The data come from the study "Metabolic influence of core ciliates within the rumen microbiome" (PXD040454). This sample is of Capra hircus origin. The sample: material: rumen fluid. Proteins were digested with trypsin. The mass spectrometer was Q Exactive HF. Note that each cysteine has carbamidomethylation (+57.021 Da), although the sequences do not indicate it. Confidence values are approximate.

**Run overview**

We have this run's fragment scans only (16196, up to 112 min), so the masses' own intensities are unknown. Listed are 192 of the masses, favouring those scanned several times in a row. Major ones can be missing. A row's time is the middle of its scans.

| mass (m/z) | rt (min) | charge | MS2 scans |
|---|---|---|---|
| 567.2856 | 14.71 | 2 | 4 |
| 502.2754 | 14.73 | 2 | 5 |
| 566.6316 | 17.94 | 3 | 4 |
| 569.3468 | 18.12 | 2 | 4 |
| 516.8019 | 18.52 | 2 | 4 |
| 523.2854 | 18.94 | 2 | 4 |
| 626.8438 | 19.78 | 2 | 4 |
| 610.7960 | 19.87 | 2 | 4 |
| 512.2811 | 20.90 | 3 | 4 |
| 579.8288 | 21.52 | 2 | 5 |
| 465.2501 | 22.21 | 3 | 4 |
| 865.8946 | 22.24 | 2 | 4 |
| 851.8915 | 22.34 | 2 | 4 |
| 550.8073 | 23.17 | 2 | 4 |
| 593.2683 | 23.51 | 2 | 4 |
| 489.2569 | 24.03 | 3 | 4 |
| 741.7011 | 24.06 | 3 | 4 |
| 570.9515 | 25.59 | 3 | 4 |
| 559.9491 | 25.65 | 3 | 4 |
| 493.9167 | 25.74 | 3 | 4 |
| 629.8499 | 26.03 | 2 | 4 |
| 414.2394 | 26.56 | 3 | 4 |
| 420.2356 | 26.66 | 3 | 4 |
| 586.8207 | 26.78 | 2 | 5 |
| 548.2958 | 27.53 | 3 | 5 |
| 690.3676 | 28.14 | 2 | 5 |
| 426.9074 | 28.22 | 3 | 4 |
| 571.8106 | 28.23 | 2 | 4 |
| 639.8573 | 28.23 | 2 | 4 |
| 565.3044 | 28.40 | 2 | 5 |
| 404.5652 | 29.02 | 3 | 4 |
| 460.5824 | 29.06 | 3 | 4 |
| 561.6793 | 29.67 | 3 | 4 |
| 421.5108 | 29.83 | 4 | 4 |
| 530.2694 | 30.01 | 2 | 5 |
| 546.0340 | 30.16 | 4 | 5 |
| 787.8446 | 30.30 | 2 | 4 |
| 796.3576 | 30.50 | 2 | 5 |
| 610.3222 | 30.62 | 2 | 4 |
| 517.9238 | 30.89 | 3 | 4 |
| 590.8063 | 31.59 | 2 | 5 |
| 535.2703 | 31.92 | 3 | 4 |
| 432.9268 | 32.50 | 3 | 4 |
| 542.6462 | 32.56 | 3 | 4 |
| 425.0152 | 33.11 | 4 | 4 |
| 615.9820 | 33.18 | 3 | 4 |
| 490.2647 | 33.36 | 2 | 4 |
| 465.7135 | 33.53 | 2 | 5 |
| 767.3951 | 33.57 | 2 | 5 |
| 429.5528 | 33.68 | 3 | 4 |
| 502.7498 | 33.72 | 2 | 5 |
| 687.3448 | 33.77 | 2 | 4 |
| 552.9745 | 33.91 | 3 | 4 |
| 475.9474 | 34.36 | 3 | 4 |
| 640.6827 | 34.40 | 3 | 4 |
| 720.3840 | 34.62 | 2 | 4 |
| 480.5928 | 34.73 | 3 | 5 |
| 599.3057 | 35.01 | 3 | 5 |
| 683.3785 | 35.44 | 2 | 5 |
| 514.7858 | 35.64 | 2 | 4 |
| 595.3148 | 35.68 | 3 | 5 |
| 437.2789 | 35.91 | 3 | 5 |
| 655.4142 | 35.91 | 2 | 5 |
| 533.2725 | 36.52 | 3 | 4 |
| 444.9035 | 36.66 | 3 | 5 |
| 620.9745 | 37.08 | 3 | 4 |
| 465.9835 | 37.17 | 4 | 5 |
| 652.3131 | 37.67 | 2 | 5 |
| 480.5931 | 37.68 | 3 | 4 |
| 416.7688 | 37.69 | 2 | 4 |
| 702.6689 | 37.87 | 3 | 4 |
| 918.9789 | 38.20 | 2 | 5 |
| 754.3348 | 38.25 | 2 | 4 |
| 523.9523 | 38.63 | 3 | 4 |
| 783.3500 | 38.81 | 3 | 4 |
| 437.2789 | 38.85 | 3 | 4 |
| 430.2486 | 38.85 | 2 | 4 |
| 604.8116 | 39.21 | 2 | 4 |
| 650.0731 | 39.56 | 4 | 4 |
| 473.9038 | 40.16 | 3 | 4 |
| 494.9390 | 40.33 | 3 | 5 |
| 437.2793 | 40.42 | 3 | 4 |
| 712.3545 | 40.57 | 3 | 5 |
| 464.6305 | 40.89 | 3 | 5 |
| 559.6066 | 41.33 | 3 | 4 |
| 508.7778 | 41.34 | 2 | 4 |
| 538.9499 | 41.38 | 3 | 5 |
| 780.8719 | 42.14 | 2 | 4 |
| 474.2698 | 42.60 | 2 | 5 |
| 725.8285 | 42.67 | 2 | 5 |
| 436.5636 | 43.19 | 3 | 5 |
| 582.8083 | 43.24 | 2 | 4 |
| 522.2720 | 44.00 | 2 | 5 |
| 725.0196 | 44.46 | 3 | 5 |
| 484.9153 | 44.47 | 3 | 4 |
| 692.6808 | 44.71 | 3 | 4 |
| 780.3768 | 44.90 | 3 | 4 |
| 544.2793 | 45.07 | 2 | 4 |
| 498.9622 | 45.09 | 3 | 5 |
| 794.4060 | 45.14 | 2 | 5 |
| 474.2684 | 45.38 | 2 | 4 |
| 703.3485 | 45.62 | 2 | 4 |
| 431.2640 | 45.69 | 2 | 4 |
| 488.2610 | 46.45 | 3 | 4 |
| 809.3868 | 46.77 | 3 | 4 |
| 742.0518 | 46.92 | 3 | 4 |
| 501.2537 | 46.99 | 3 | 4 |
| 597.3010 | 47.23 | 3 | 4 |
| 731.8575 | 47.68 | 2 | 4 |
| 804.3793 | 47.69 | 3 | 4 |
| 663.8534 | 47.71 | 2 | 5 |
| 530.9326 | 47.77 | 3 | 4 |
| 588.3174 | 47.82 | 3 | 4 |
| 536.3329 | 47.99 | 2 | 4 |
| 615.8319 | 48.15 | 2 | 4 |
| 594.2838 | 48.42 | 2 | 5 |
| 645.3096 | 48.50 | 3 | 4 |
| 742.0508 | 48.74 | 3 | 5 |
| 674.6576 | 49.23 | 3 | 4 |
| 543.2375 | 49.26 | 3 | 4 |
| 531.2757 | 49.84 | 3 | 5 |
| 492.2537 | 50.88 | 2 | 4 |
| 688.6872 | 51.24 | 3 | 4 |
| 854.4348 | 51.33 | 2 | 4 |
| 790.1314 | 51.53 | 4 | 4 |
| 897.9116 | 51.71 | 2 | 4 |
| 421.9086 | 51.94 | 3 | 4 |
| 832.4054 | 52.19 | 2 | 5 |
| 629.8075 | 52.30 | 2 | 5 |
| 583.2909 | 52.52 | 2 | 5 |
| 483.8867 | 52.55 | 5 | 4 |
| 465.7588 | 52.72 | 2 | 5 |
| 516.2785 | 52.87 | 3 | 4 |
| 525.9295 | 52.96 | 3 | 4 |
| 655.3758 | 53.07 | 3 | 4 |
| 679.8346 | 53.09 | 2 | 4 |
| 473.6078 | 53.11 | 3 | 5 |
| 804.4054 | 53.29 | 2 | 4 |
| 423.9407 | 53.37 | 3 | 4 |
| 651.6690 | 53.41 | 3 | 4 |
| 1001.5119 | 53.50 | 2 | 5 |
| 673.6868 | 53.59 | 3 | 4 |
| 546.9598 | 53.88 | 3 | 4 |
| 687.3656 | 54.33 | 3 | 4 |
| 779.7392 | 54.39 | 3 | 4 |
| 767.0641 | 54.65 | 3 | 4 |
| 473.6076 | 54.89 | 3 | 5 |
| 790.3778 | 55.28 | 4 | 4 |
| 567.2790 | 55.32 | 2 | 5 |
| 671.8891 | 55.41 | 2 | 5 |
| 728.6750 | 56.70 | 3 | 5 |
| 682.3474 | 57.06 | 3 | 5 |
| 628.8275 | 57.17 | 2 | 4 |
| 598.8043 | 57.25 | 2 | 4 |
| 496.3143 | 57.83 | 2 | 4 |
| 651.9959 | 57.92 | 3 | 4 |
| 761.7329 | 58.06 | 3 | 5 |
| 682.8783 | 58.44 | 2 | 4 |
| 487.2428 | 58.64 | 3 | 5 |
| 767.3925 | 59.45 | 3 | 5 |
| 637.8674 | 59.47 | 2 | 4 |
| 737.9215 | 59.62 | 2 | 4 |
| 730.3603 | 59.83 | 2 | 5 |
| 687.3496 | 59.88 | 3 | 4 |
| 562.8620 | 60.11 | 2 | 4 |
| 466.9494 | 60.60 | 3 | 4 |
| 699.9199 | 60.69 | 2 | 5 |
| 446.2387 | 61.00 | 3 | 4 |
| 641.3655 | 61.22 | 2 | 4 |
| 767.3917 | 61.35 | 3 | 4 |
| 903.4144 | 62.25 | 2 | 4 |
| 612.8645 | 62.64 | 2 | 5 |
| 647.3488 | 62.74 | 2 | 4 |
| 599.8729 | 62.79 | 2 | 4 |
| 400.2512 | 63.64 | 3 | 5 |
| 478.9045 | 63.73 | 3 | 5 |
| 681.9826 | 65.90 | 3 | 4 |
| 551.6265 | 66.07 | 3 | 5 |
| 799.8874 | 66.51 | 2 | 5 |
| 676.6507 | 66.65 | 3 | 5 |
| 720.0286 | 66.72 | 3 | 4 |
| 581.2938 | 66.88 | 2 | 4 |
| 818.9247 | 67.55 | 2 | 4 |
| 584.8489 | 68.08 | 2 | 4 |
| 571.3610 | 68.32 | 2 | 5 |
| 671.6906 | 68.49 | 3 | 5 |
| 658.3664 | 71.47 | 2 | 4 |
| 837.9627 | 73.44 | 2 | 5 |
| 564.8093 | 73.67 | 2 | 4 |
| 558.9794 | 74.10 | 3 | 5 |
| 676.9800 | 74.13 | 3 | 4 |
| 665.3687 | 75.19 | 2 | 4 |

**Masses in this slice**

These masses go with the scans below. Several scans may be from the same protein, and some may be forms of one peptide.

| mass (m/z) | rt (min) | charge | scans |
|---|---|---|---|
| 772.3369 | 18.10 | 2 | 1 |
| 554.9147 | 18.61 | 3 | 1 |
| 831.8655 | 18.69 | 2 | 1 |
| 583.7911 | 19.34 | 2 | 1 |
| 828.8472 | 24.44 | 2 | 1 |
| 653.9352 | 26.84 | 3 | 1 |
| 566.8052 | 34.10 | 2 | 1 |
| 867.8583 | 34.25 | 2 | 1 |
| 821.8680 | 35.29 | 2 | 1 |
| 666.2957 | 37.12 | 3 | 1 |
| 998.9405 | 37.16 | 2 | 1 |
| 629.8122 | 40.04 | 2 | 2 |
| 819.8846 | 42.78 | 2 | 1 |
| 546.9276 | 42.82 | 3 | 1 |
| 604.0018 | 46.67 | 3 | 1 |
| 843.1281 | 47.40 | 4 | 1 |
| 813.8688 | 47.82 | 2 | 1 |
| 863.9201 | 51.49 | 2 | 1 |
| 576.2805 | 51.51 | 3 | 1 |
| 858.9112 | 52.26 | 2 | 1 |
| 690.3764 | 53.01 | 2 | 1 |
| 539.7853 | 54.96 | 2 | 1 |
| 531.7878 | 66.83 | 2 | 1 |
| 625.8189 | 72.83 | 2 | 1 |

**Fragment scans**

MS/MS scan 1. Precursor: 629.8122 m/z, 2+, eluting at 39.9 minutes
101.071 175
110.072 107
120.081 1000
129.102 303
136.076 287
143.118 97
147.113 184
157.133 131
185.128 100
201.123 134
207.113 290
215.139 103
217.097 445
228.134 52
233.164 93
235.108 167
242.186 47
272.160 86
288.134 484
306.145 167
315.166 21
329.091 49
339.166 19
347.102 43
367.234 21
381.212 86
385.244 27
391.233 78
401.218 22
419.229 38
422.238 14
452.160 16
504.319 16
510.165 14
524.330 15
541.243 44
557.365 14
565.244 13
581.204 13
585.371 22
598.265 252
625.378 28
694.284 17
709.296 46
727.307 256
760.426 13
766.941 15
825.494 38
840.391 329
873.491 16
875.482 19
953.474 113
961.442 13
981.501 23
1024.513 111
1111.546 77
Interpreted peaks: y(1) at 147.113, y(3) at 381.212, y(4) at 541.243, y(5) at 598.265, y(6) at 727.307, y(7) at 840.391, y(8) at 953.474, y(9) at 1024.513, y(10) at 1111.546, b(2) at 235.108, b(3) at 306.145, b(4) at 419.229, y(1)-H2O at 129.102, y(2)-NH3 at 201.123, y(6)-H2O at 709.296, b(2)-H2O at 217.097, b(3)-H2O at 288.134, b(4)-H2O at 401.218, a(2) at 207.113, a(4) at 391.233, internal-AL-CO at 157.133, internal-AL at 185.128, internal-SAL at 272.160, internal-EGC-H2O at 329.091, internal-EGC at 347.102, internal-SALL at 385.244, internal-GCYA at 452.160, internal-EGCY at 510.165, immonium F at 120.081, immonium Y at 136.076
First choice: FSALLEGCYAK (0.99)

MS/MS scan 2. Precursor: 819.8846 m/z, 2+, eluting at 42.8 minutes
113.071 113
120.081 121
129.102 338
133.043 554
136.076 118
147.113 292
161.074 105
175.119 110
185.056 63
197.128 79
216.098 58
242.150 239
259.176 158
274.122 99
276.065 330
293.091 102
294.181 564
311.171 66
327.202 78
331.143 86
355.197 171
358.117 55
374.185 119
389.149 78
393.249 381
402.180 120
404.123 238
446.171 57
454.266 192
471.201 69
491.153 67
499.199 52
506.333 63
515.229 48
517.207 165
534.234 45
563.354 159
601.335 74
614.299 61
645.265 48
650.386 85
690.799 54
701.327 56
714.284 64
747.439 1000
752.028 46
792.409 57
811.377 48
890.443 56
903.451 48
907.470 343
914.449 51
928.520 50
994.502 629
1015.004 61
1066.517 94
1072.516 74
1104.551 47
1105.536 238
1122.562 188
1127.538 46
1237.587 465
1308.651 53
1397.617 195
Interpreted peaks: y(1) at 147.113, y(2) at 294.181, y(3) at 393.249, y(4) at 506.333, y(5) at 563.354, y(6) at 650.386, y(7) at 747.439, y(8) at 907.470, y(9) at 994.502, y(10) at 1122.562, y(11) at 1237.587, y(12) at 1397.617, b(3) at 242.150, b(4) at 402.180, b(5) at 517.207, b(6) at 645.265, y(1)-H2O at 129.102, y(8)-NH3 at 890.443, y(10)-H2O at 1104.551, y(10)-NH3 at 1105.536, y(12)-NH3²⁺ at 690.799, b(5)-H2O at 499.199, b(7)-H2O at 714.284, a(4) at 374.185, p-NH3²⁺ at 811.377, internal-QS at 216.098, internal-LC at 274.122, internal-CD at 276.065, internal-GLC at 331.143, internal-PSGL at 355.197, internal-LCD at 389.149, internal-CDQ at 404.123, internal-GLCD at 446.171, internal-PSGLV at 454.266, internal-CDQS at 491.153, internal-PSGLVF at 601.335, immonium F at 120.081, immonium C(cam) at 133.043
First choice: AGLCDQSCPSGLVFK (0.99)

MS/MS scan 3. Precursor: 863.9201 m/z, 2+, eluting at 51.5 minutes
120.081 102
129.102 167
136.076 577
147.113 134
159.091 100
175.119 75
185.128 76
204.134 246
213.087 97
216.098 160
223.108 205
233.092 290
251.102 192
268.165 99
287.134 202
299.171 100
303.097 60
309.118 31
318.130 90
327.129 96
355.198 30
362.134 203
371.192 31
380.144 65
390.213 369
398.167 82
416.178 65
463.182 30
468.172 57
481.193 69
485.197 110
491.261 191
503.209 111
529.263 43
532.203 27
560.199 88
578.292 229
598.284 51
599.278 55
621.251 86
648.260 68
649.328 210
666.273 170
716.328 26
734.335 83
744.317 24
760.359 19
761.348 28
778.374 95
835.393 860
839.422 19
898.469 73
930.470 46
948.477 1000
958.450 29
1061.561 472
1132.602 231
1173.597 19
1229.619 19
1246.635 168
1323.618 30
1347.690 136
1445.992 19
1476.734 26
Interpreted peaks: y(1) at 147.113, y(2) at 204.134, y(3) at 390.213, y(4) at 491.261, y(5) at 578.292, y(6) at 649.328, y(7) at 778.374, y(8) at 835.393, y(9) at 948.477, y(10) at 1061.561, y(11) at 1132.602, y(12) at 1246.635, y(13) at 1347.690, y(14) at 1476.734, b(2) at 251.102, b(3) at 380.144, b(4) at 481.193, b(6) at 666.273, y(1)-H2O at 129.102, y(7)-H2O at 760.359, y(9)-H2O at 930.470, y(12)-NH3 at 1229.619, b(2)-H2O at 233.092, b(3)-H2O at 362.134, b(4)-H2O at 463.182, b(6)-H2O at 648.260, b(7)-H2O at 761.348, a(2) at 223.108, internal-AI at 185.128, internal-TN at 216.098, internal-TNA at 287.134, internal-NAI at 299.171, internal-SET at 318.130, internal-IGEA at 371.192, internal-ETNA at 416.178, immonium Y at 136.076, immonium W at 159.091
First choice: YSETNAIIGEASTWGK (0.99)

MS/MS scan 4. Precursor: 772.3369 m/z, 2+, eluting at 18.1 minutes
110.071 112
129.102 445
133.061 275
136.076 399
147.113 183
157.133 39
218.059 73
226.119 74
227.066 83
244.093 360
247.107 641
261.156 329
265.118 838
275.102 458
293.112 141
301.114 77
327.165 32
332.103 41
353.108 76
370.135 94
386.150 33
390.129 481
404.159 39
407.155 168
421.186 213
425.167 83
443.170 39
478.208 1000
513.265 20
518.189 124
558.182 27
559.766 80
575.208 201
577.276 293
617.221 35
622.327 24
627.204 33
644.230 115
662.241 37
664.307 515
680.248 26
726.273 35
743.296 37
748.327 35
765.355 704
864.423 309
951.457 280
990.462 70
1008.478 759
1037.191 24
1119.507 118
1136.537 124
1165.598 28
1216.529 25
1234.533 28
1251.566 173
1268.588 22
Interpreted peaks: y(1) at 147.113, y(2) at 261.156, y(3) at 421.186, y(4) at 478.208, y(5) at 577.276, y(6) at 664.307, y(7) at 765.355, y(8) at 864.423, y(9) at 951.457, y(10) at 1008.478, y(11) at 1136.537, y(12) at 1251.566, b(2) at 293.112, b(6) at 680.248, y(1)-H2O at 129.102, y(3)-NH3 at 404.159, y(7)-NH3 at 748.327, y(10)-H2O at 990.462, y(11)-NH3 at 1119.507, y(11)-H2O²⁺ at 559.766, y(12)-NH3 at 1234.533, b(2)-H2O at 275.102, b(3)-H2O at 390.129, b(4)-H2O at 518.189, b(5)-H2O at 575.208, b(6)-H2O at 662.241, a(2) at 265.118, internal-GC at 218.059, internal-DQ at 244.093, internal-DQG at 301.114, internal-GCN at 332.103, internal-YDQ at 407.155, immonium Y at 136.076
First choice: EYDQGSVTSVGCNK (0.99)

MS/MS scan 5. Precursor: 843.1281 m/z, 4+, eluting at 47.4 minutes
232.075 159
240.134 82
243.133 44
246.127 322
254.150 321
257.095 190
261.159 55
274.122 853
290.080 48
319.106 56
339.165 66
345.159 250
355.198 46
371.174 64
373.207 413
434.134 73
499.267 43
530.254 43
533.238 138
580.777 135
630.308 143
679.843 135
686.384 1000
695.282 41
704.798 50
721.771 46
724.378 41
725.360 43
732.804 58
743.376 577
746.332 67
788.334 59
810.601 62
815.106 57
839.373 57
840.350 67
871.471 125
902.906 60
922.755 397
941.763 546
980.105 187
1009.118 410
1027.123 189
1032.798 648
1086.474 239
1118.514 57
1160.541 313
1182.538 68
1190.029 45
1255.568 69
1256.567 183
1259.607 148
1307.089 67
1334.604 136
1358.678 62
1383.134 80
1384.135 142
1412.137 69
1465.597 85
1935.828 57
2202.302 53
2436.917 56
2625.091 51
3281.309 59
Interpreted peaks: y(3) at 373.207, y(4) at 533.238, y(6) at 743.376, y(7) at 871.471, y(9) at 1160.541, y(9)²⁺ at 580.777, y(10) at 1259.607, y(10)²⁺ at 630.308, y(11) at 1358.678, y(11)²⁺ at 679.843, y(15)²⁺ at 902.906, y(20)²⁺ at 1255.568, y(22)²⁺ at 1334.604, y(23)²⁺ at 1383.134, b(2) at 274.122, b(3) at 345.159, y(3)-H2O at 355.198, y(6)-H2O at 725.360, a(2) at 246.127, internal-CAS at 319.106, internal-PIC at 371.174, internal-CASD at 434.134, internal-KPIC at 499.267
First choice: LCASDGPGTFESWRDDTDVVCEKPICPEK as its M+1 isotope (0.99)

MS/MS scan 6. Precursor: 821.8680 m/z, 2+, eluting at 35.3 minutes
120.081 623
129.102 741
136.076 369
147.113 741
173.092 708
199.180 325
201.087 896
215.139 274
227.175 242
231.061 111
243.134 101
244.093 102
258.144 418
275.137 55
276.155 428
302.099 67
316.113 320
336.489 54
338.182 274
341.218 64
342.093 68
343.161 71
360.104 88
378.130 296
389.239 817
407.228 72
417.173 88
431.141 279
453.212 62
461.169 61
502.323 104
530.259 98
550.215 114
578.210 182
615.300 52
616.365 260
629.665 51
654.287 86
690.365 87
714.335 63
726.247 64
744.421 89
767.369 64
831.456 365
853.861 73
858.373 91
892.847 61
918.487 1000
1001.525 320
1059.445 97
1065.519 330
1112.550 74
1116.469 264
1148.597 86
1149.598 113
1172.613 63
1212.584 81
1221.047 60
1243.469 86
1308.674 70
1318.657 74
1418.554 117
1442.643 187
Interpreted peaks: y(1) at 147.113, y(2) at 276.155, y(3) at 389.239, y(4) at 502.323, y(5) at 616.365, y(6) at 744.421, y(7) at 831.456, y(8) at 918.487, y(9) at 1065.519, y(10) at 1212.584, y(12) at 1442.643, b(2) at 201.087, b(3) at 316.113, b(4) at 431.141, b(5) at 578.210, y(1)-H2O at 129.102, y(2)-H2O at 258.144, y(7)-H2O²⁺ at 407.228, y(9)-CH4SO at 1001.525, y(10)-CH4SO at 1148.597, a(2) at 173.092, a(5) at 550.215, internal-IL-CO at 199.180, internal-LE-CO at 215.139, internal-IL at 227.175, internal-DD at 231.061, internal-LE at 243.134, internal-NIL at 341.218, internal-EDD-H2O at 342.093, internal-EDD at 360.104, internal-DDF at 378.130, internal-SSQN at 417.173, immonium F at 120.081, y(10)-CH4SO isotope at 1149.598
First choice: AEDDFM[Oxidation]SSQNILEK (0.99)

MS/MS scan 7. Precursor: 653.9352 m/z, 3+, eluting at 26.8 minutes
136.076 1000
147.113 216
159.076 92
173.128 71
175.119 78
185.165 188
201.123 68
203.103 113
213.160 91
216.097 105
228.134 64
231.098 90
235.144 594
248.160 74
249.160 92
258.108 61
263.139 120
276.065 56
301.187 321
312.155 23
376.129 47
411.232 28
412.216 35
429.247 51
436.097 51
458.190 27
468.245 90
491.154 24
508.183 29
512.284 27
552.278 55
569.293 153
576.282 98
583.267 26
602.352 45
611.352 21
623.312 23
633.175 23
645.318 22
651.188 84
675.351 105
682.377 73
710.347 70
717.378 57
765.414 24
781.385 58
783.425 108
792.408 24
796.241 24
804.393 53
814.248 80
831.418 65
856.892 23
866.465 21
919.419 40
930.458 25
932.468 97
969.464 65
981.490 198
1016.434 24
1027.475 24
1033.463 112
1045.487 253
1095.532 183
Interpreted peaks: y(1) at 147.113, y(3) at 301.187, y(4) at 429.247, y(5) at 576.282, y(6) at 675.351, y(7) at 804.393, y(8) at 919.419, y(9) at 1033.463, b(2) at 216.097, b(3) at 376.129, b(4) at 491.154, b(5) at 651.188, b(6) at 814.248, y(4)-H2O at 411.232, y(4)-NH3 at 412.216, y(5)-CH4SO at 512.284, y(6)-CH4SO at 611.352, y(9)-CH4SO at 969.464, y(9)-NH3 at 1016.434, b(5)-H2O at 633.175, b(6)-H2O at 796.241, internal-CDC at 436.097, internal-NDEV at 458.190, immonium Y at 136.076
First choice: SQCDCYINDEVM[Oxidation]QPGK (0.99)

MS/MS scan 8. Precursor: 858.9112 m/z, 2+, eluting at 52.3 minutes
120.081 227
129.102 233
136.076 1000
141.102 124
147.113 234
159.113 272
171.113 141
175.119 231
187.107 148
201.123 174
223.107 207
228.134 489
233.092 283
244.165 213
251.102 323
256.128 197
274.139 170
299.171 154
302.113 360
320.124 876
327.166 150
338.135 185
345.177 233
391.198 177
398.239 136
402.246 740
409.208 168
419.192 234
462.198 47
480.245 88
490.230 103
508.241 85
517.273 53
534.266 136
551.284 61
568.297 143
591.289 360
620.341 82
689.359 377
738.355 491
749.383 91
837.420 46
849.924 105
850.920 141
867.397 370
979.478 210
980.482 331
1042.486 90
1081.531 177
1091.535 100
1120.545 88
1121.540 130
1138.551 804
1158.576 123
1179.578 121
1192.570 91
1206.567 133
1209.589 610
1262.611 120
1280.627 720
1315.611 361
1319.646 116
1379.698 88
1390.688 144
Interpreted peaks: y(1) at 147.113, y(4) at 534.266, y(5) at 591.289, y(6) at 738.355, y(7) at 867.397, y(8) at 980.482, y(9) at 1081.531, y(10) at 1138.551, y(11) at 1209.589, y(12) at 1280.627, y(13) at 1379.698, b(2) at 251.102, b(3) at 338.135, b(5) at 508.241, b(10) at 979.478, y(1)-H2O at 129.102, y(10)-H2O at 1120.545, y(11)-NH3 at 1192.570, y(12)-H2O at 1262.611, b(2)-H2O at 233.092, b(3)-H2O at 320.124, b(4)-H2O at 419.192, b(5)-H2O at 490.230, a(2) at 223.107, a(5) at 480.245, internal-SV-CO at 159.113, internal-VA at 171.113, internal-SV at 187.107, internal-SSV-H2O at 256.128, internal-SSV at 274.139, internal-VAAG at 299.171, internal-SSVA at 345.177, immonium F at 120.081, immonium Y at 136.076
First choice: YSSVAAGTLEFGNSWK (0.90)

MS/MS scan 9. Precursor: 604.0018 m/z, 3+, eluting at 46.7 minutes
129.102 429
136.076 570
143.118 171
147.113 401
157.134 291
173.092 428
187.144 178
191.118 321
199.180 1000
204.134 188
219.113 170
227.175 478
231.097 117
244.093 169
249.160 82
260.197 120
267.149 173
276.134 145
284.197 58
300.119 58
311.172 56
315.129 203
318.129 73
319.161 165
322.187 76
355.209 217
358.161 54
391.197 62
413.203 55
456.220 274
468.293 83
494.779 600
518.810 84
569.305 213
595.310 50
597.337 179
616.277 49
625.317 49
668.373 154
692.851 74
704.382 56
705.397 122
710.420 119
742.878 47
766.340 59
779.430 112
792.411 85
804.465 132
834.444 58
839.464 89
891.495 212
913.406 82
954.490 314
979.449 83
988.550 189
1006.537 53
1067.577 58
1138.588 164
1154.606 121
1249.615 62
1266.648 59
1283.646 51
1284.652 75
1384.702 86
Interpreted peaks: y(1) at 147.113, y(2) at 204.134, y(3) at 319.161, y(4) at 456.220, y(5) at 569.305, y(6) at 668.373, y(10) at 1138.588, y(11) at 1266.648, y(13)²⁺ at 742.878, y(14)²⁺ at 792.411, b(2) at 227.175, y(1)-H2O at 129.102, y(9)-NH3 at 1006.537, y(11)-NH3 at 1249.615, y(11)-NH3²⁺ at 625.317, a(2) at 199.180, internal-IVA at 284.197
First choice: IIVAFQDQNIVLHDGK (0.99)

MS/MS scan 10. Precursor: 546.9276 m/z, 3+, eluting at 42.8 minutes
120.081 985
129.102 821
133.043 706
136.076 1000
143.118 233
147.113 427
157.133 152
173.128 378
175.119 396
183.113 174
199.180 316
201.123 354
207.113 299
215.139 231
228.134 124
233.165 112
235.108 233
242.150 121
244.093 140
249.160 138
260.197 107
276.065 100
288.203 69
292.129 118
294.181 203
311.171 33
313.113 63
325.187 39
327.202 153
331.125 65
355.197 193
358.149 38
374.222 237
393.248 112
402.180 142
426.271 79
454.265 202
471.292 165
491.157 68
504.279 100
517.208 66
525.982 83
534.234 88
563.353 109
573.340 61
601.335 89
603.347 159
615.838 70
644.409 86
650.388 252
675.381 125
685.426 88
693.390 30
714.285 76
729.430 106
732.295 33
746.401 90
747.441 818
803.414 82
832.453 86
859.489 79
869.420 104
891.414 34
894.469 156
Same neutral mass as scan 2, in a different charge state and at about the same time. Recurring here: that scan's b(4), b(5), y(1), y(2), y(3), y(5), y(6) and y(7).
Interpreted peaks: y(1) at 147.113, y(2) at 294.181, y(3) at 393.248, y(5) at 563.353, y(6) at 650.388, y(7) at 747.441, y(7)²⁺ at 374.222, b(3) at 242.150, b(4) at 402.180, b(5) at 517.208, b(7) at 732.295, y(1)-H2O at 129.102, y(7)-H2O at 729.430, b(7)-H2O at 714.285, internal-DQS-H2O at 313.113, internal-DQS at 331.125, internal-PSGL at 355.197, internal-PSGLV at 454.265, internal-CDQS at 491.157, internal-PSGLVF at 601.335, immonium F at 120.081, immonium C(cam) at 133.043
First choice: AGLCDQSCPSGLVFK (0.99)

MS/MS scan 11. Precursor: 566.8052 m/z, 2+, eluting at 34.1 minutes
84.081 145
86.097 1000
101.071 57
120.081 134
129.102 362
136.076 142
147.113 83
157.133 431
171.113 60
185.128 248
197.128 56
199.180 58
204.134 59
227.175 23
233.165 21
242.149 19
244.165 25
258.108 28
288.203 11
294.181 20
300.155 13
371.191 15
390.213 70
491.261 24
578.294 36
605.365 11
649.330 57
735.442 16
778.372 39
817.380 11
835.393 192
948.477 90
Relative to scan 3, the neutral mass is about 594.23 Da lighter. The peaks in common include that scan's y(2), y(3), y(4), y(5), y(6), y(7), y(8) and y(9).
Interpreted peaks: y(1) at 147.113, y(2) at 204.134, y(3) at 390.213, y(4) at 491.261, y(5) at 578.294, y(6) at 649.330, y(7) at 778.372, y(8) at 835.393, y(9) at 948.477, b(2) at 185.128, y(1)-H2O at 129.102, y(8)-H2O at 817.380, a(2) at 157.133, internal-IG at 171.113, internal-II-CO at 199.180, internal-II at 227.175, internal-GEA at 258.108, internal-IGE at 300.155, internal-IGEA at 371.191, immonium K-NH3 at 84.081, immonium L/I at 86.097
First choice: AIIGEASTWGK (0.99)

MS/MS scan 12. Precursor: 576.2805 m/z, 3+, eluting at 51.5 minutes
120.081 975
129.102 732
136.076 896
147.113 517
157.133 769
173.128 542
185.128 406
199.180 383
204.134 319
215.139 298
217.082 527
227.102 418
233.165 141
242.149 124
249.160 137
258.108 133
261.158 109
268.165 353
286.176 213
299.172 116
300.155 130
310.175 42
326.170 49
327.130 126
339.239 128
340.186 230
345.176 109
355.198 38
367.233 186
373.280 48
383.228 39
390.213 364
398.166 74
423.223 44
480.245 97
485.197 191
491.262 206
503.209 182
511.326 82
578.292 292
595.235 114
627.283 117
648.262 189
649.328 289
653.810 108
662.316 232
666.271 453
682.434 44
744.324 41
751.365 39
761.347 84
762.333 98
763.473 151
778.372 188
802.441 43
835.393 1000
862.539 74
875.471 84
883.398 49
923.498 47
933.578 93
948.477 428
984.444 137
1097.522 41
The same neutral mass as scan 3, in a different charge state and at about the same time. The peaks in common include that scan's y(2), y(3), y(4), y(5), y(6), y(7), y(8) and y(9).
Interpreted peaks: y(1) at 147.113, y(2) at 204.134, y(3) at 390.213, y(4) at 491.262, y(5) at 578.292, y(6) at 649.328, y(7) at 778.372, y(8) at 835.393, y(9) at 948.477, b(5) at 595.235, b(6) at 666.271, y(1)-H2O at 129.102, b(6)-H2O at 648.262, b(7)-H2O at 761.347, b(7)-NH3 at 762.333, internal-GEA at 258.108, internal-NAI at 299.172, internal-IGE at 300.155, immonium Y at 136.076
First choice: YSETNAIIGEASTWGK (0.99)

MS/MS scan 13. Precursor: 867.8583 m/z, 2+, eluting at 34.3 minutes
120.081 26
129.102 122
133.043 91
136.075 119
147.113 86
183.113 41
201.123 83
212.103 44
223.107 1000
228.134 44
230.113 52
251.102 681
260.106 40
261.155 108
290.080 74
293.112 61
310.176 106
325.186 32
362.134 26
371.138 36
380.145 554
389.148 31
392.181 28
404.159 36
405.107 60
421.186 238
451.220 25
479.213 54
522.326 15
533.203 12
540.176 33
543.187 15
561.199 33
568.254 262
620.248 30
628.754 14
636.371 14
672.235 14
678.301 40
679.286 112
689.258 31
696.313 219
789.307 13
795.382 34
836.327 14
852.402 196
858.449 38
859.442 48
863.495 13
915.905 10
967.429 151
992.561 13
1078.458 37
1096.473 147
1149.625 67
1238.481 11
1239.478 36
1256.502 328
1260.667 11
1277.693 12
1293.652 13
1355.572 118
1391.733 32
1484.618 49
Interpreted peaks: y(1) at 147.113, y(2) at 261.155, y(3) at 421.186, y(4) at 568.254, y(5) at 696.313, y(6) at 795.382, y(7) at 852.402, y(8) at 967.429, y(9) at 1096.473, y(10) at 1256.502, y(10)²⁺ at 628.754, y(11) at 1355.572, y(12) at 1484.618, b(2) at 251.102, b(3) at 380.145, b(4) at 479.213, y(1)-H2O at 129.102, y(3)-NH3 at 404.159, y(5)-NH3 at 679.286, y(9)-H2O at 1078.458, y(10)-H2O at 1238.481, y(10)-NH3 at 1239.478, y(10)-NH3²⁺ at 620.248, b(3)-H2O at 362.134, a(2) at 223.107, a(4) at 451.220, internal-VQ at 228.134, internal-VC at 260.106, internal-CE at 290.080, internal-YE at 293.112, internal-EVC-H2O at 371.138, internal-EVC at 389.148, internal-YEV at 392.181, internal-CED at 405.107, immonium F at 120.081, immonium C(cam) at 133.043, immonium Y at 136.075
First choice: SYEVCEDGVQFCNK (0.99)

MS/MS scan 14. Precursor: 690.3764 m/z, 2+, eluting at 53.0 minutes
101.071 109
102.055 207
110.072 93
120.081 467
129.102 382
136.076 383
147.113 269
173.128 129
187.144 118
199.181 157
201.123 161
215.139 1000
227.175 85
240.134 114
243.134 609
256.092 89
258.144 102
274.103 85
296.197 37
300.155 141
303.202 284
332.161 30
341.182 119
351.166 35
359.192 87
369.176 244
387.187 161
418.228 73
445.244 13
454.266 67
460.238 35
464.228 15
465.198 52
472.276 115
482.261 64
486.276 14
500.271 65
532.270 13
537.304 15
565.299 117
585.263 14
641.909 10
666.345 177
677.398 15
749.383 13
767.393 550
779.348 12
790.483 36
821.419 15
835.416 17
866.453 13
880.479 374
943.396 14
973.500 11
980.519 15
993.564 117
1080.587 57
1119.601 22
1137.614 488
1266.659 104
Interpreted peaks: y(1) at 147.113, y(3) at 303.202, y(4) at 418.228, y(5) at 565.299, y(6) at 666.345, y(7) at 767.393, y(8) at 880.479, y(9) at 993.564, y(10) at 1080.587, y(11) at 1137.614, y(12) at 1266.659, b(2) at 243.134, b(3) at 300.155, b(4) at 387.187, b(5) at 500.271, y(1)-H2O at 129.102, y(7)-H2O at 749.383, y(11)-H2O at 1119.601, b(4)-H2O at 369.176, b(5)-H2O at 482.261, a(2) at 215.139, a(4) at 359.192, a(5) at 472.276, internal-SL-CO at 173.128, internal-LI-CO at 199.181, internal-SL at 201.123, internal-LI at 227.175, internal-GSL-H2O at 240.134, internal-EGS-H2O at 256.092, internal-GSL at 258.144, internal-EGS at 274.103, internal-TTFD at 465.198, immonium E at 102.055, immonium F at 120.081
First choice: IEGSLITTFDGVK (0.99)

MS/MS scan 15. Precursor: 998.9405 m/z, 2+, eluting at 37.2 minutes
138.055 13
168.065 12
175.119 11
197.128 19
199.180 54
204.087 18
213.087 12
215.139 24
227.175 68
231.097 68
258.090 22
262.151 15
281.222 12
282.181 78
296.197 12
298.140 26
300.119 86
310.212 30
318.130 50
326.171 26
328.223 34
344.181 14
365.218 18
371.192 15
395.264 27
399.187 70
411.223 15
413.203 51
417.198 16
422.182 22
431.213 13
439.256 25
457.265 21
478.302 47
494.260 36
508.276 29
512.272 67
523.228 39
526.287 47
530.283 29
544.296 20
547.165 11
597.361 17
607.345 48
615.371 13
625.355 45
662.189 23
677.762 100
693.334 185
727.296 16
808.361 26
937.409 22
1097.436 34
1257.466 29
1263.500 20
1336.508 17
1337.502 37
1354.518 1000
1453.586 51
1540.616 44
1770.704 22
Interpreted peaks: y(1) at 175.119, y(2) at 262.151, y(3) at 422.182, y(4) at 523.228, y(6) at 693.334, y(7) at 808.361, y(8) at 937.409, y(9) at 1097.436, y(10) at 1257.466, y(11) at 1354.518, y(11)²⁺ at 677.762, y(12) at 1453.586, y(12)²⁺ at 727.296, y(13) at 1540.616, y(15) at 1770.704, b(2) at 227.175, b(3) at 328.223, b(4) at 457.265, b(5) at 544.296, y(11)-H2O at 1336.508, y(11)-NH3 at 1337.502, b(3)-H2O at 310.212, b(4)-H2O at 439.256, b(5)-H2O at 526.287, b(6)-H2O at 625.355, a(2) at 199.180, internal-VP at 197.128, internal-TE-H2O at 213.087, internal-LT at 215.139, internal-TE at 231.097, internal-PC at 258.090, internal-TES-H2O at 300.119, internal-TES at 318.130, internal-LTE-H2O at 326.171, internal-LTE at 344.181, internal-ESVP at 413.203, internal-TESV at 417.198, internal-LTES at 431.213, internal-PCCE at 547.165, internal-PCCED at 662.189
First choice: ILTESVPCCEDGLTCSR (0.99)

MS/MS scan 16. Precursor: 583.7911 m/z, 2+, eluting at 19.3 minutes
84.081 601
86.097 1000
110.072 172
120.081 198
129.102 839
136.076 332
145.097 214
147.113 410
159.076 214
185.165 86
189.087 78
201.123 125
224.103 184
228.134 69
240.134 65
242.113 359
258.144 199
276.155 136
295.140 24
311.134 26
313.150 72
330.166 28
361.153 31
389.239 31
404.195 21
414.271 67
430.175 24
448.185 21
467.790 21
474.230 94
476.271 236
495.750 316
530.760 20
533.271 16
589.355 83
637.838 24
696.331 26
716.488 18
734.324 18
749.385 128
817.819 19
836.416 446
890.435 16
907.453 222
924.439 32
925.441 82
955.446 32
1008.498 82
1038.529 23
Interpreted peaks: y(1) at 147.113, y(2) at 276.155, y(3) at 389.239, y(4) at 476.271, y(5) at 589.355, y(6) at 749.385, y(7) at 836.416, y(8) at 907.453, y(9) at 1008.498, b(2) at 159.076, y(1)-H2O at 129.102, y(2)-H2O at 258.144, y(8)-NH3 at 890.435, y(9)-H2O²⁺ at 495.750, b(3)-H2O at 242.113, b(4)-H2O at 313.150, internal-ST at 189.087, internal-IS at 201.123, internal-SIE at 330.166, internal-SCI at 361.153, internal-SCIS at 448.185, immonium K-NH3 at 84.081, immonium L/I at 86.097
First choice: ASTASCISIEK (0.99)

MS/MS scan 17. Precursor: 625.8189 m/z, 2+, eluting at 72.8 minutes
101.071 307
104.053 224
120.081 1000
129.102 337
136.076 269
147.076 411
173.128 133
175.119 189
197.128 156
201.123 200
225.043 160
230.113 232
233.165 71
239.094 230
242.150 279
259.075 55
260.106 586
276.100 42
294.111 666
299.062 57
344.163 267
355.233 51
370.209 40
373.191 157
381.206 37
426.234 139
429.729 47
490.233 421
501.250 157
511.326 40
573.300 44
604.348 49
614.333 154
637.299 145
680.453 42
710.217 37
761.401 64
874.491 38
Interpreted peaks: y(1) at 147.076, y(2) at 294.111, y(4) at 490.233, y(5) at 637.299, b(2) at 260.106, b(3) at 373.191, b(4) at 501.250, b(5) at 614.333, b(6) at 761.401, y(2)-CH4SO at 230.113, y(2)-H2O at 276.100, y(4)-CH4SO at 426.234, y(5)-CH4SO at 573.300, internal-PV at 197.128, internal-QI at 242.150, internal-PVM[Oxidation] at 344.163, internal-IQI at 355.233, internal-QIQ at 370.209, immonium Q at 101.071, immonium M at 104.053, immonium F at 120.081
First choice: MQIQIFPVM[Oxidation]Q (0.99)

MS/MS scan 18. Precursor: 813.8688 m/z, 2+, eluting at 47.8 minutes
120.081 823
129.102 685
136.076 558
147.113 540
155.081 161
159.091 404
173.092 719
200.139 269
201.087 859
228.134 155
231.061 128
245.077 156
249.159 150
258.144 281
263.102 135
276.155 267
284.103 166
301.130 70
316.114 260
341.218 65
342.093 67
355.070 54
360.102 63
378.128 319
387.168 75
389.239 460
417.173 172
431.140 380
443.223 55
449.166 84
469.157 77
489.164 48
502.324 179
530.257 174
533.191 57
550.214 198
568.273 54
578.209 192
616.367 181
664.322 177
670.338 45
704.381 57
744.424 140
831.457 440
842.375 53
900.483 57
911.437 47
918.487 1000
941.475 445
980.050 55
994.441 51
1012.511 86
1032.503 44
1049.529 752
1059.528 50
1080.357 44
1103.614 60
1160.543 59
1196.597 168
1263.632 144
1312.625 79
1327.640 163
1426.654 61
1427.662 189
Against scan 6, the neutral mass is about 16.00 Da lighter. The peaks in common include that scan's y(1), y(2), y(3), y(4), y(5), y(6), y(7) and y(8). Moved by the same mass: that scan's y(9) to 1049.529, y(10) to 1196.597, y(12) to 1426.654.
Interpreted peaks: y(1) at 147.113, y(2) at 276.155, y(3) at 389.239, y(4) at 502.324, y(5) at 616.367, y(6) at 744.424, y(7) at 831.457, y(8) at 918.487, y(9) at 1049.529, y(10) at 1196.597, y(12) at 1426.654, b(2) at 201.087, b(3) at 316.114, b(4) at 431.140, b(5) at 578.209, y(1)-H2O at 129.102, y(2)-H2O at 258.144, y(8)-H2O at 900.483, y(9)-NH3 at 1032.503, a(2) at 173.092, a(5) at 550.214, internal-NI-CO at 200.139, internal-NI at 228.134, internal-DD at 231.061, internal-ED at 245.077, internal-DF at 263.102, internal-NIL at 341.218, internal-EDD-H2O at 342.093, internal-EDD at 360.102, internal-DDF at 378.128, internal-SSQN at 417.173, internal-SQNI at 443.223, immonium F at 120.081
First choice: AEDDFMSSQNILEK (0.99)

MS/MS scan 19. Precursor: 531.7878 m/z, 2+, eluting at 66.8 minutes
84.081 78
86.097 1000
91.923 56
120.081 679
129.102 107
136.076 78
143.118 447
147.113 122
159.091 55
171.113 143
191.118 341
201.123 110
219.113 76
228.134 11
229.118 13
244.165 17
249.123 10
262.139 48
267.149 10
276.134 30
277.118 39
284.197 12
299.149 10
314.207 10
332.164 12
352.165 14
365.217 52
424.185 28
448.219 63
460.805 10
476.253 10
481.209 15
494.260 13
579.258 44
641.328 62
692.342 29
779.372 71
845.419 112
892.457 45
Interpreted peaks: y(1) at 147.113, y(2) at 262.139, y(3) at 448.219, y(4) at 579.258, y(5) at 692.342, y(6) at 779.372, y(7) at 892.457, b(2) at 171.113, b(3) at 284.197, y(1)-H2O at 129.102, a(2) at 143.118, internal-LS at 201.123, internal-ILS at 314.207, internal-SLM at 332.164, immonium K-NH3 at 84.081, immonium L/I at 86.097, immonium W at 159.091
First choice: GILSLMWDK (0.99)

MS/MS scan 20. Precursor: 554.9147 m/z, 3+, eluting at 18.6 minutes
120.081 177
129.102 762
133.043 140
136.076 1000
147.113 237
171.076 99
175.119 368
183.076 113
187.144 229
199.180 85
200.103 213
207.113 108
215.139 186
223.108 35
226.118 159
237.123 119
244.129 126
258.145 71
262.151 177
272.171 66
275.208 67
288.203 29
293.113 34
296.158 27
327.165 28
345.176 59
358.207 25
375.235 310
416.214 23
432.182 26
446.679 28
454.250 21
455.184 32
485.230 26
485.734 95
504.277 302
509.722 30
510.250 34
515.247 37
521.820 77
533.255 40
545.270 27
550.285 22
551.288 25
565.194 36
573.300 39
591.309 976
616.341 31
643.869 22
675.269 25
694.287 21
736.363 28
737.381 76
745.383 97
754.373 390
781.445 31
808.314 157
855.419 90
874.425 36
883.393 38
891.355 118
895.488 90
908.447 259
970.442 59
Interpreted peaks: y(1) at 175.119, y(2) at 262.151, y(3) at 375.235, y(4) at 504.277, y(5) at 591.309, y(5)²⁺ at 296.158, y(6) at 754.373, y(7) at 855.419, y(8) at 970.442, b(2) at 244.129, b(3) at 345.176, b(5) at 533.255, b(7) at 808.314, b(8)²⁺ at 455.184, y(3)-NH3 at 358.207, y(5)-H2O at 573.300, y(6)-H2O at 736.363, b(2)-H2O at 226.118, b(3)-H2O at 327.165, b(5)-H2O at 515.247, b(6)-H2O at 675.269, b(8)-H2O at 891.355, immonium C(cam) at 133.043, immonium Y at 136.076
First choice: DKTSTCDTYSELSR (0.99)

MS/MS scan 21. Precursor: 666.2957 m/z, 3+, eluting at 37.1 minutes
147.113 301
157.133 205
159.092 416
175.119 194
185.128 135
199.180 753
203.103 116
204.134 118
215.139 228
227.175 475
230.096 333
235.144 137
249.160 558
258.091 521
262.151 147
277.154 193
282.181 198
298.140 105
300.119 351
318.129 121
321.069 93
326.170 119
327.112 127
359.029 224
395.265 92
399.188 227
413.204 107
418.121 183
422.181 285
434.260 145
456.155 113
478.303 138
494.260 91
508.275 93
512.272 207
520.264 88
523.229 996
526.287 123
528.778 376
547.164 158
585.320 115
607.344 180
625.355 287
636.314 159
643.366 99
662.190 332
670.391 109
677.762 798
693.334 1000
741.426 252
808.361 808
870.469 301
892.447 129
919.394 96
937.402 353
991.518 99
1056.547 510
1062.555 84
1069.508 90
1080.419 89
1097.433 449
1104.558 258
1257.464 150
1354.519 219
Same neutral mass as scan 15, in a different charge state and at about the same time. Recurring here: scan 15's y(4), y(6), y(7), y(8), y(9), y(10), y(11) and y(11)²⁺.
Interpreted peaks: y(1) at 175.119, y(2) at 262.151, y(3) at 422.181, y(4) at 523.229, y(5) at 636.314, y(6) at 693.334, y(7) at 808.361, y(8) at 937.402, y(9) at 1097.433, y(10) at 1257.464, y(11) at 1354.519, y(11)²⁺ at 677.762, b(2) at 227.175, b(6) at 643.366, y(8)-H2O at 919.394, b(5)-H2O at 526.287, b(6)-H2O at 625.355, a(2) at 199.180, internal-LT at 215.139, internal-PC-CO at 230.096, internal-PC at 258.091, internal-TES-H2O at 300.119, internal-TES at 318.129, internal-CC at 321.069, internal-ESVP at 413.204, internal-PCC at 418.121, internal-PCCE at 547.164, internal-PCCED at 662.190
First choice: ILTESVPCCEDGLTCSR (0.99)

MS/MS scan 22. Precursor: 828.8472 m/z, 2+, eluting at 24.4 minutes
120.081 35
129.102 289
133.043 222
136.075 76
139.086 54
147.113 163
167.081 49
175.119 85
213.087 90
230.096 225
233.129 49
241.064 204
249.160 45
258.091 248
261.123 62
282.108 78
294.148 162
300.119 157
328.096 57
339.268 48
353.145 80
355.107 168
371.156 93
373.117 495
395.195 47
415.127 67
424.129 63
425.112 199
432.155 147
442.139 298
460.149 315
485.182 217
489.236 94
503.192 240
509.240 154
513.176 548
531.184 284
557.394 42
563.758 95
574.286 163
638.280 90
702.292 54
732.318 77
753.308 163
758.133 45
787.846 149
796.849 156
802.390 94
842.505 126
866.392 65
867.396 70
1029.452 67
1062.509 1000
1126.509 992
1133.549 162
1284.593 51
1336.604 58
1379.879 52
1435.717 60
Interpreted peaks: y(1) at 147.113, y(2) at 294.148, y(3) at 395.195, y(4) at 509.240, y(5) at 638.280, y(6) at 753.308, y(7) at 866.392, y(8) at 1029.452, y(9) at 1126.509, y(9)²⁺ at 563.758, b(2) at 258.091, b(3) at 373.117, b(4) at 460.149, b(5) at 531.184, y(1)-H2O at 129.102, y(5)-CH4SO at 574.286, y(7)-CH4SO at 802.390, y(9)-CH4SO at 1062.509, y(10)-CH4SO at 1133.549, b(3)-H2O at 355.107, b(4)-H2O at 442.139, b(5)-H2O at 513.176, a(1) at 133.043, a(2) at 230.096, a(4) at 432.155, a(5) at 503.192, p-CH4SO²⁺ at 796.849, internal-PD at 213.087, internal-PY-CO at 233.129, internal-PY at 261.123, internal-PDS-H2O at 282.108, internal-PDS at 300.119, internal-PDSA at 371.156, internal-PYLD at 489.236, internal-PYLDEN at 732.318, immonium Y at 136.075, y(7) isotope at 867.396
First choice: CPDSAPYLDENTM[Oxidation]K (0.99)

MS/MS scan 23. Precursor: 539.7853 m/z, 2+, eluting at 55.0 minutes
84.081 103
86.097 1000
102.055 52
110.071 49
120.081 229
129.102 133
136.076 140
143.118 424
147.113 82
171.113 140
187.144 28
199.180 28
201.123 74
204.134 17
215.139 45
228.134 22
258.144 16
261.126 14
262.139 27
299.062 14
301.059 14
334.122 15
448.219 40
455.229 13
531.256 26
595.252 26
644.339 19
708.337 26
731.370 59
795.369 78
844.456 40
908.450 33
Compared with scan 19, this peptide measures about 16.00 Da heavier. Shared peaks include that scan's b(2), y(1), y(2) and y(3). Moved by the same mass: that scan's y(4) to 595.252, y(5) to 708.337, y(6) to 795.369, y(7) to 908.450.
Interpreted peaks: y(1) at 147.113, y(2) at 262.139, y(3) at 448.219, y(4) at 595.252, y(5) at 708.337, y(6) at 795.369, y(7) at 908.450, b(2) at 171.113, y(1)-H2O at 129.102, y(4)-CH4SO at 531.256, y(5)-CH4SO at 644.339, y(6)-CH4SO at 731.370, y(7)-CH4SO at 844.456, a(2) at 143.118, internal-LS at 201.123, internal-LM[Oxidation] at 261.126, internal-M[Oxidation]W at 334.122, immonium K-NH3 at 84.081, immonium L/I at 86.097
First choice: GILSLM[Oxidation]WDK (0.99)

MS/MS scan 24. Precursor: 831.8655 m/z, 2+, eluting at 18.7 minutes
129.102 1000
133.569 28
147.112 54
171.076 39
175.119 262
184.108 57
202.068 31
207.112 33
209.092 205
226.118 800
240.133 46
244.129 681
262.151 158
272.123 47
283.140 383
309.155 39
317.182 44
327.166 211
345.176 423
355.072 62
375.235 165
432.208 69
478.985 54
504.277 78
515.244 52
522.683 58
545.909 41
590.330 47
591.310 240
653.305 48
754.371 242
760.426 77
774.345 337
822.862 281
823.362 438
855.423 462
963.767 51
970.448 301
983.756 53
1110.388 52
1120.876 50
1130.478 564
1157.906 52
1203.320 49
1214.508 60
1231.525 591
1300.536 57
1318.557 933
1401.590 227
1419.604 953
Same neutral mass as scan 20, in a different charge state and at about the same time. Shared peaks include scan 20's y(1), y(2), y(3), y(4), y(5), y(6), y(7) and y(8).
Interpreted peaks: y(1) at 175.119, y(2) at 262.151, y(3) at 375.235, y(4) at 504.277, y(5) at 591.310, y(6) at 754.371, y(7) at 855.423, y(8) at 970.448, y(9) at 1130.478, y(10) at 1231.525, y(11) at 1318.557, y(12) at 1419.604, b(2) at 244.129, b(3) at 345.176, b(4) at 432.208, b(12) at 1401.590, y(10)-NH3 at 1214.508, y(11)-H2O at 1300.536, b(2)-H2O at 226.118, b(3)-H2O at 327.166, b(5)-H2O at 515.244, a(3) at 317.182, p-H2O²⁺ at 822.862, p-H2O²⁺ isotope at 823.362
First choice: DKTSTCDTYSELSR (0.99)

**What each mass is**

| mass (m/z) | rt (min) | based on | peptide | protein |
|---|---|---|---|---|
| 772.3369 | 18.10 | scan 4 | EYDQGSVTSVGCNK | VWFD domain-containing protein (A0A8C2NQE2) |
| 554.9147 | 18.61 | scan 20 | DKTSTCDTYSELSR | VWFD domain-containing protein (A0A8C2NQE2) |
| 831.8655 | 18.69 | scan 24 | DKTSTCDTYSELSR | VWFD domain-containing protein (A0A8C2NQE2) |
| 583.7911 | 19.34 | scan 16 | ASTASCISIEK | VWFD domain-containing protein (A0A8C2NQE2) |
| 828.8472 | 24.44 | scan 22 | CPDSAPYLDENTM[Oxidation]K | VWFD domain-containing protein (A0A8C2NQE2) |
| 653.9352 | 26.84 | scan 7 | SQCDCYINDEVM[Oxidation]QPGK | VWFD domain-containing protein (A0A8C2NQE2) |
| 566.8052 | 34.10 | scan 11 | AIIGEASTWGK | VWFD domain-containing protein (A0A8C2NQE2) |
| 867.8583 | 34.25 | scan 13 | SYEVCEDGVQFCNK | VWFD domain-containing protein (A0A8C2NQE2) |
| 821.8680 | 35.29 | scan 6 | AEDDFM[Oxidation]SSQNILEK | VWFD domain-containing protein (A0A8C2NQE2) |
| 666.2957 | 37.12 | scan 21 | ILTESVPCCEDGLTCSR | VWFD domain-containing protein (A0A8C2NQE2) |
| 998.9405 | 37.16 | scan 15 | ILTESVPCCEDGLTCSR | VWFD domain-containing protein (A0A8C2NQE2) |
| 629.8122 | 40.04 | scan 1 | FSALLEGCYAK | VWFD domain-containing protein (A0A8C2NQE2) |
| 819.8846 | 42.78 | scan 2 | AGLCDQSCPSGLVFK | VWFD domain-containing protein (A0A8C2NQE2) |
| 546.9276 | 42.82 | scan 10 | AGLCDQSCPSGLVFK | VWFD domain-containing protein (A0A8C2NQE2) |
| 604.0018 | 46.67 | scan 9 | IIVAFQDQNIVLHDGK | VWFD domain-containing protein (A0A8C2NQE2) |
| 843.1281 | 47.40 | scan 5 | LCASDGPGTFESWRDDTDVVCEKPICPEK as its M+1 isotope | VWFD domain-containing protein (A0A8C2NQE2) |
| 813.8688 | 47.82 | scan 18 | AEDDFMSSQNILEK | VWFD domain-containing protein (A0A8C2NQE2) |
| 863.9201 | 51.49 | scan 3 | YSETNAIIGEASTWGK | VWFD domain-containing protein (A0A8C2NQE2) |
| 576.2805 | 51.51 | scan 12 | YSETNAIIGEASTWGK | VWFD domain-containing protein (A0A8C2NQE2) |
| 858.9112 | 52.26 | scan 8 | YSSVAAGTLEFGNSWK | VWFD domain-containing protein (A0A8C2NQE2) |
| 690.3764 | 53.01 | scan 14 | IEGSLITTFDGVK | VWFD domain-containing protein (A0A8C2NQE2) |
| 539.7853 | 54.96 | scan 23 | GILSLM[Oxidation]WDK | VWFD domain-containing protein (A0A8C2NQE2) |
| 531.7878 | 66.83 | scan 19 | GILSLMWDK | VWFD domain-containing protein (A0A8C2NQE2) |
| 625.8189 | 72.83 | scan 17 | MQIQIFPVM[Oxidation]Q | VWFD domain-containing protein (A0A8C2NQE2) |

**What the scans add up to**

- Scans 1, 2, 3, 4, 5, 6, 7, 8, 9, 10, 11, 12, 13, 14, 15, 16, 17, 18, 19, 20, 21, 22, 23 and 24: 18 peptides of VWFD domain-containing protein (A0A8C2NQE2). These scans cover residues 20-35, 130-138, 187-200, 232-274, 369-381, 458-467, 491-504, 521-531, 550-564, 612-627, 669-682, 741-757, 759-774, 851-866 and 999-1023 of its 1077 residues.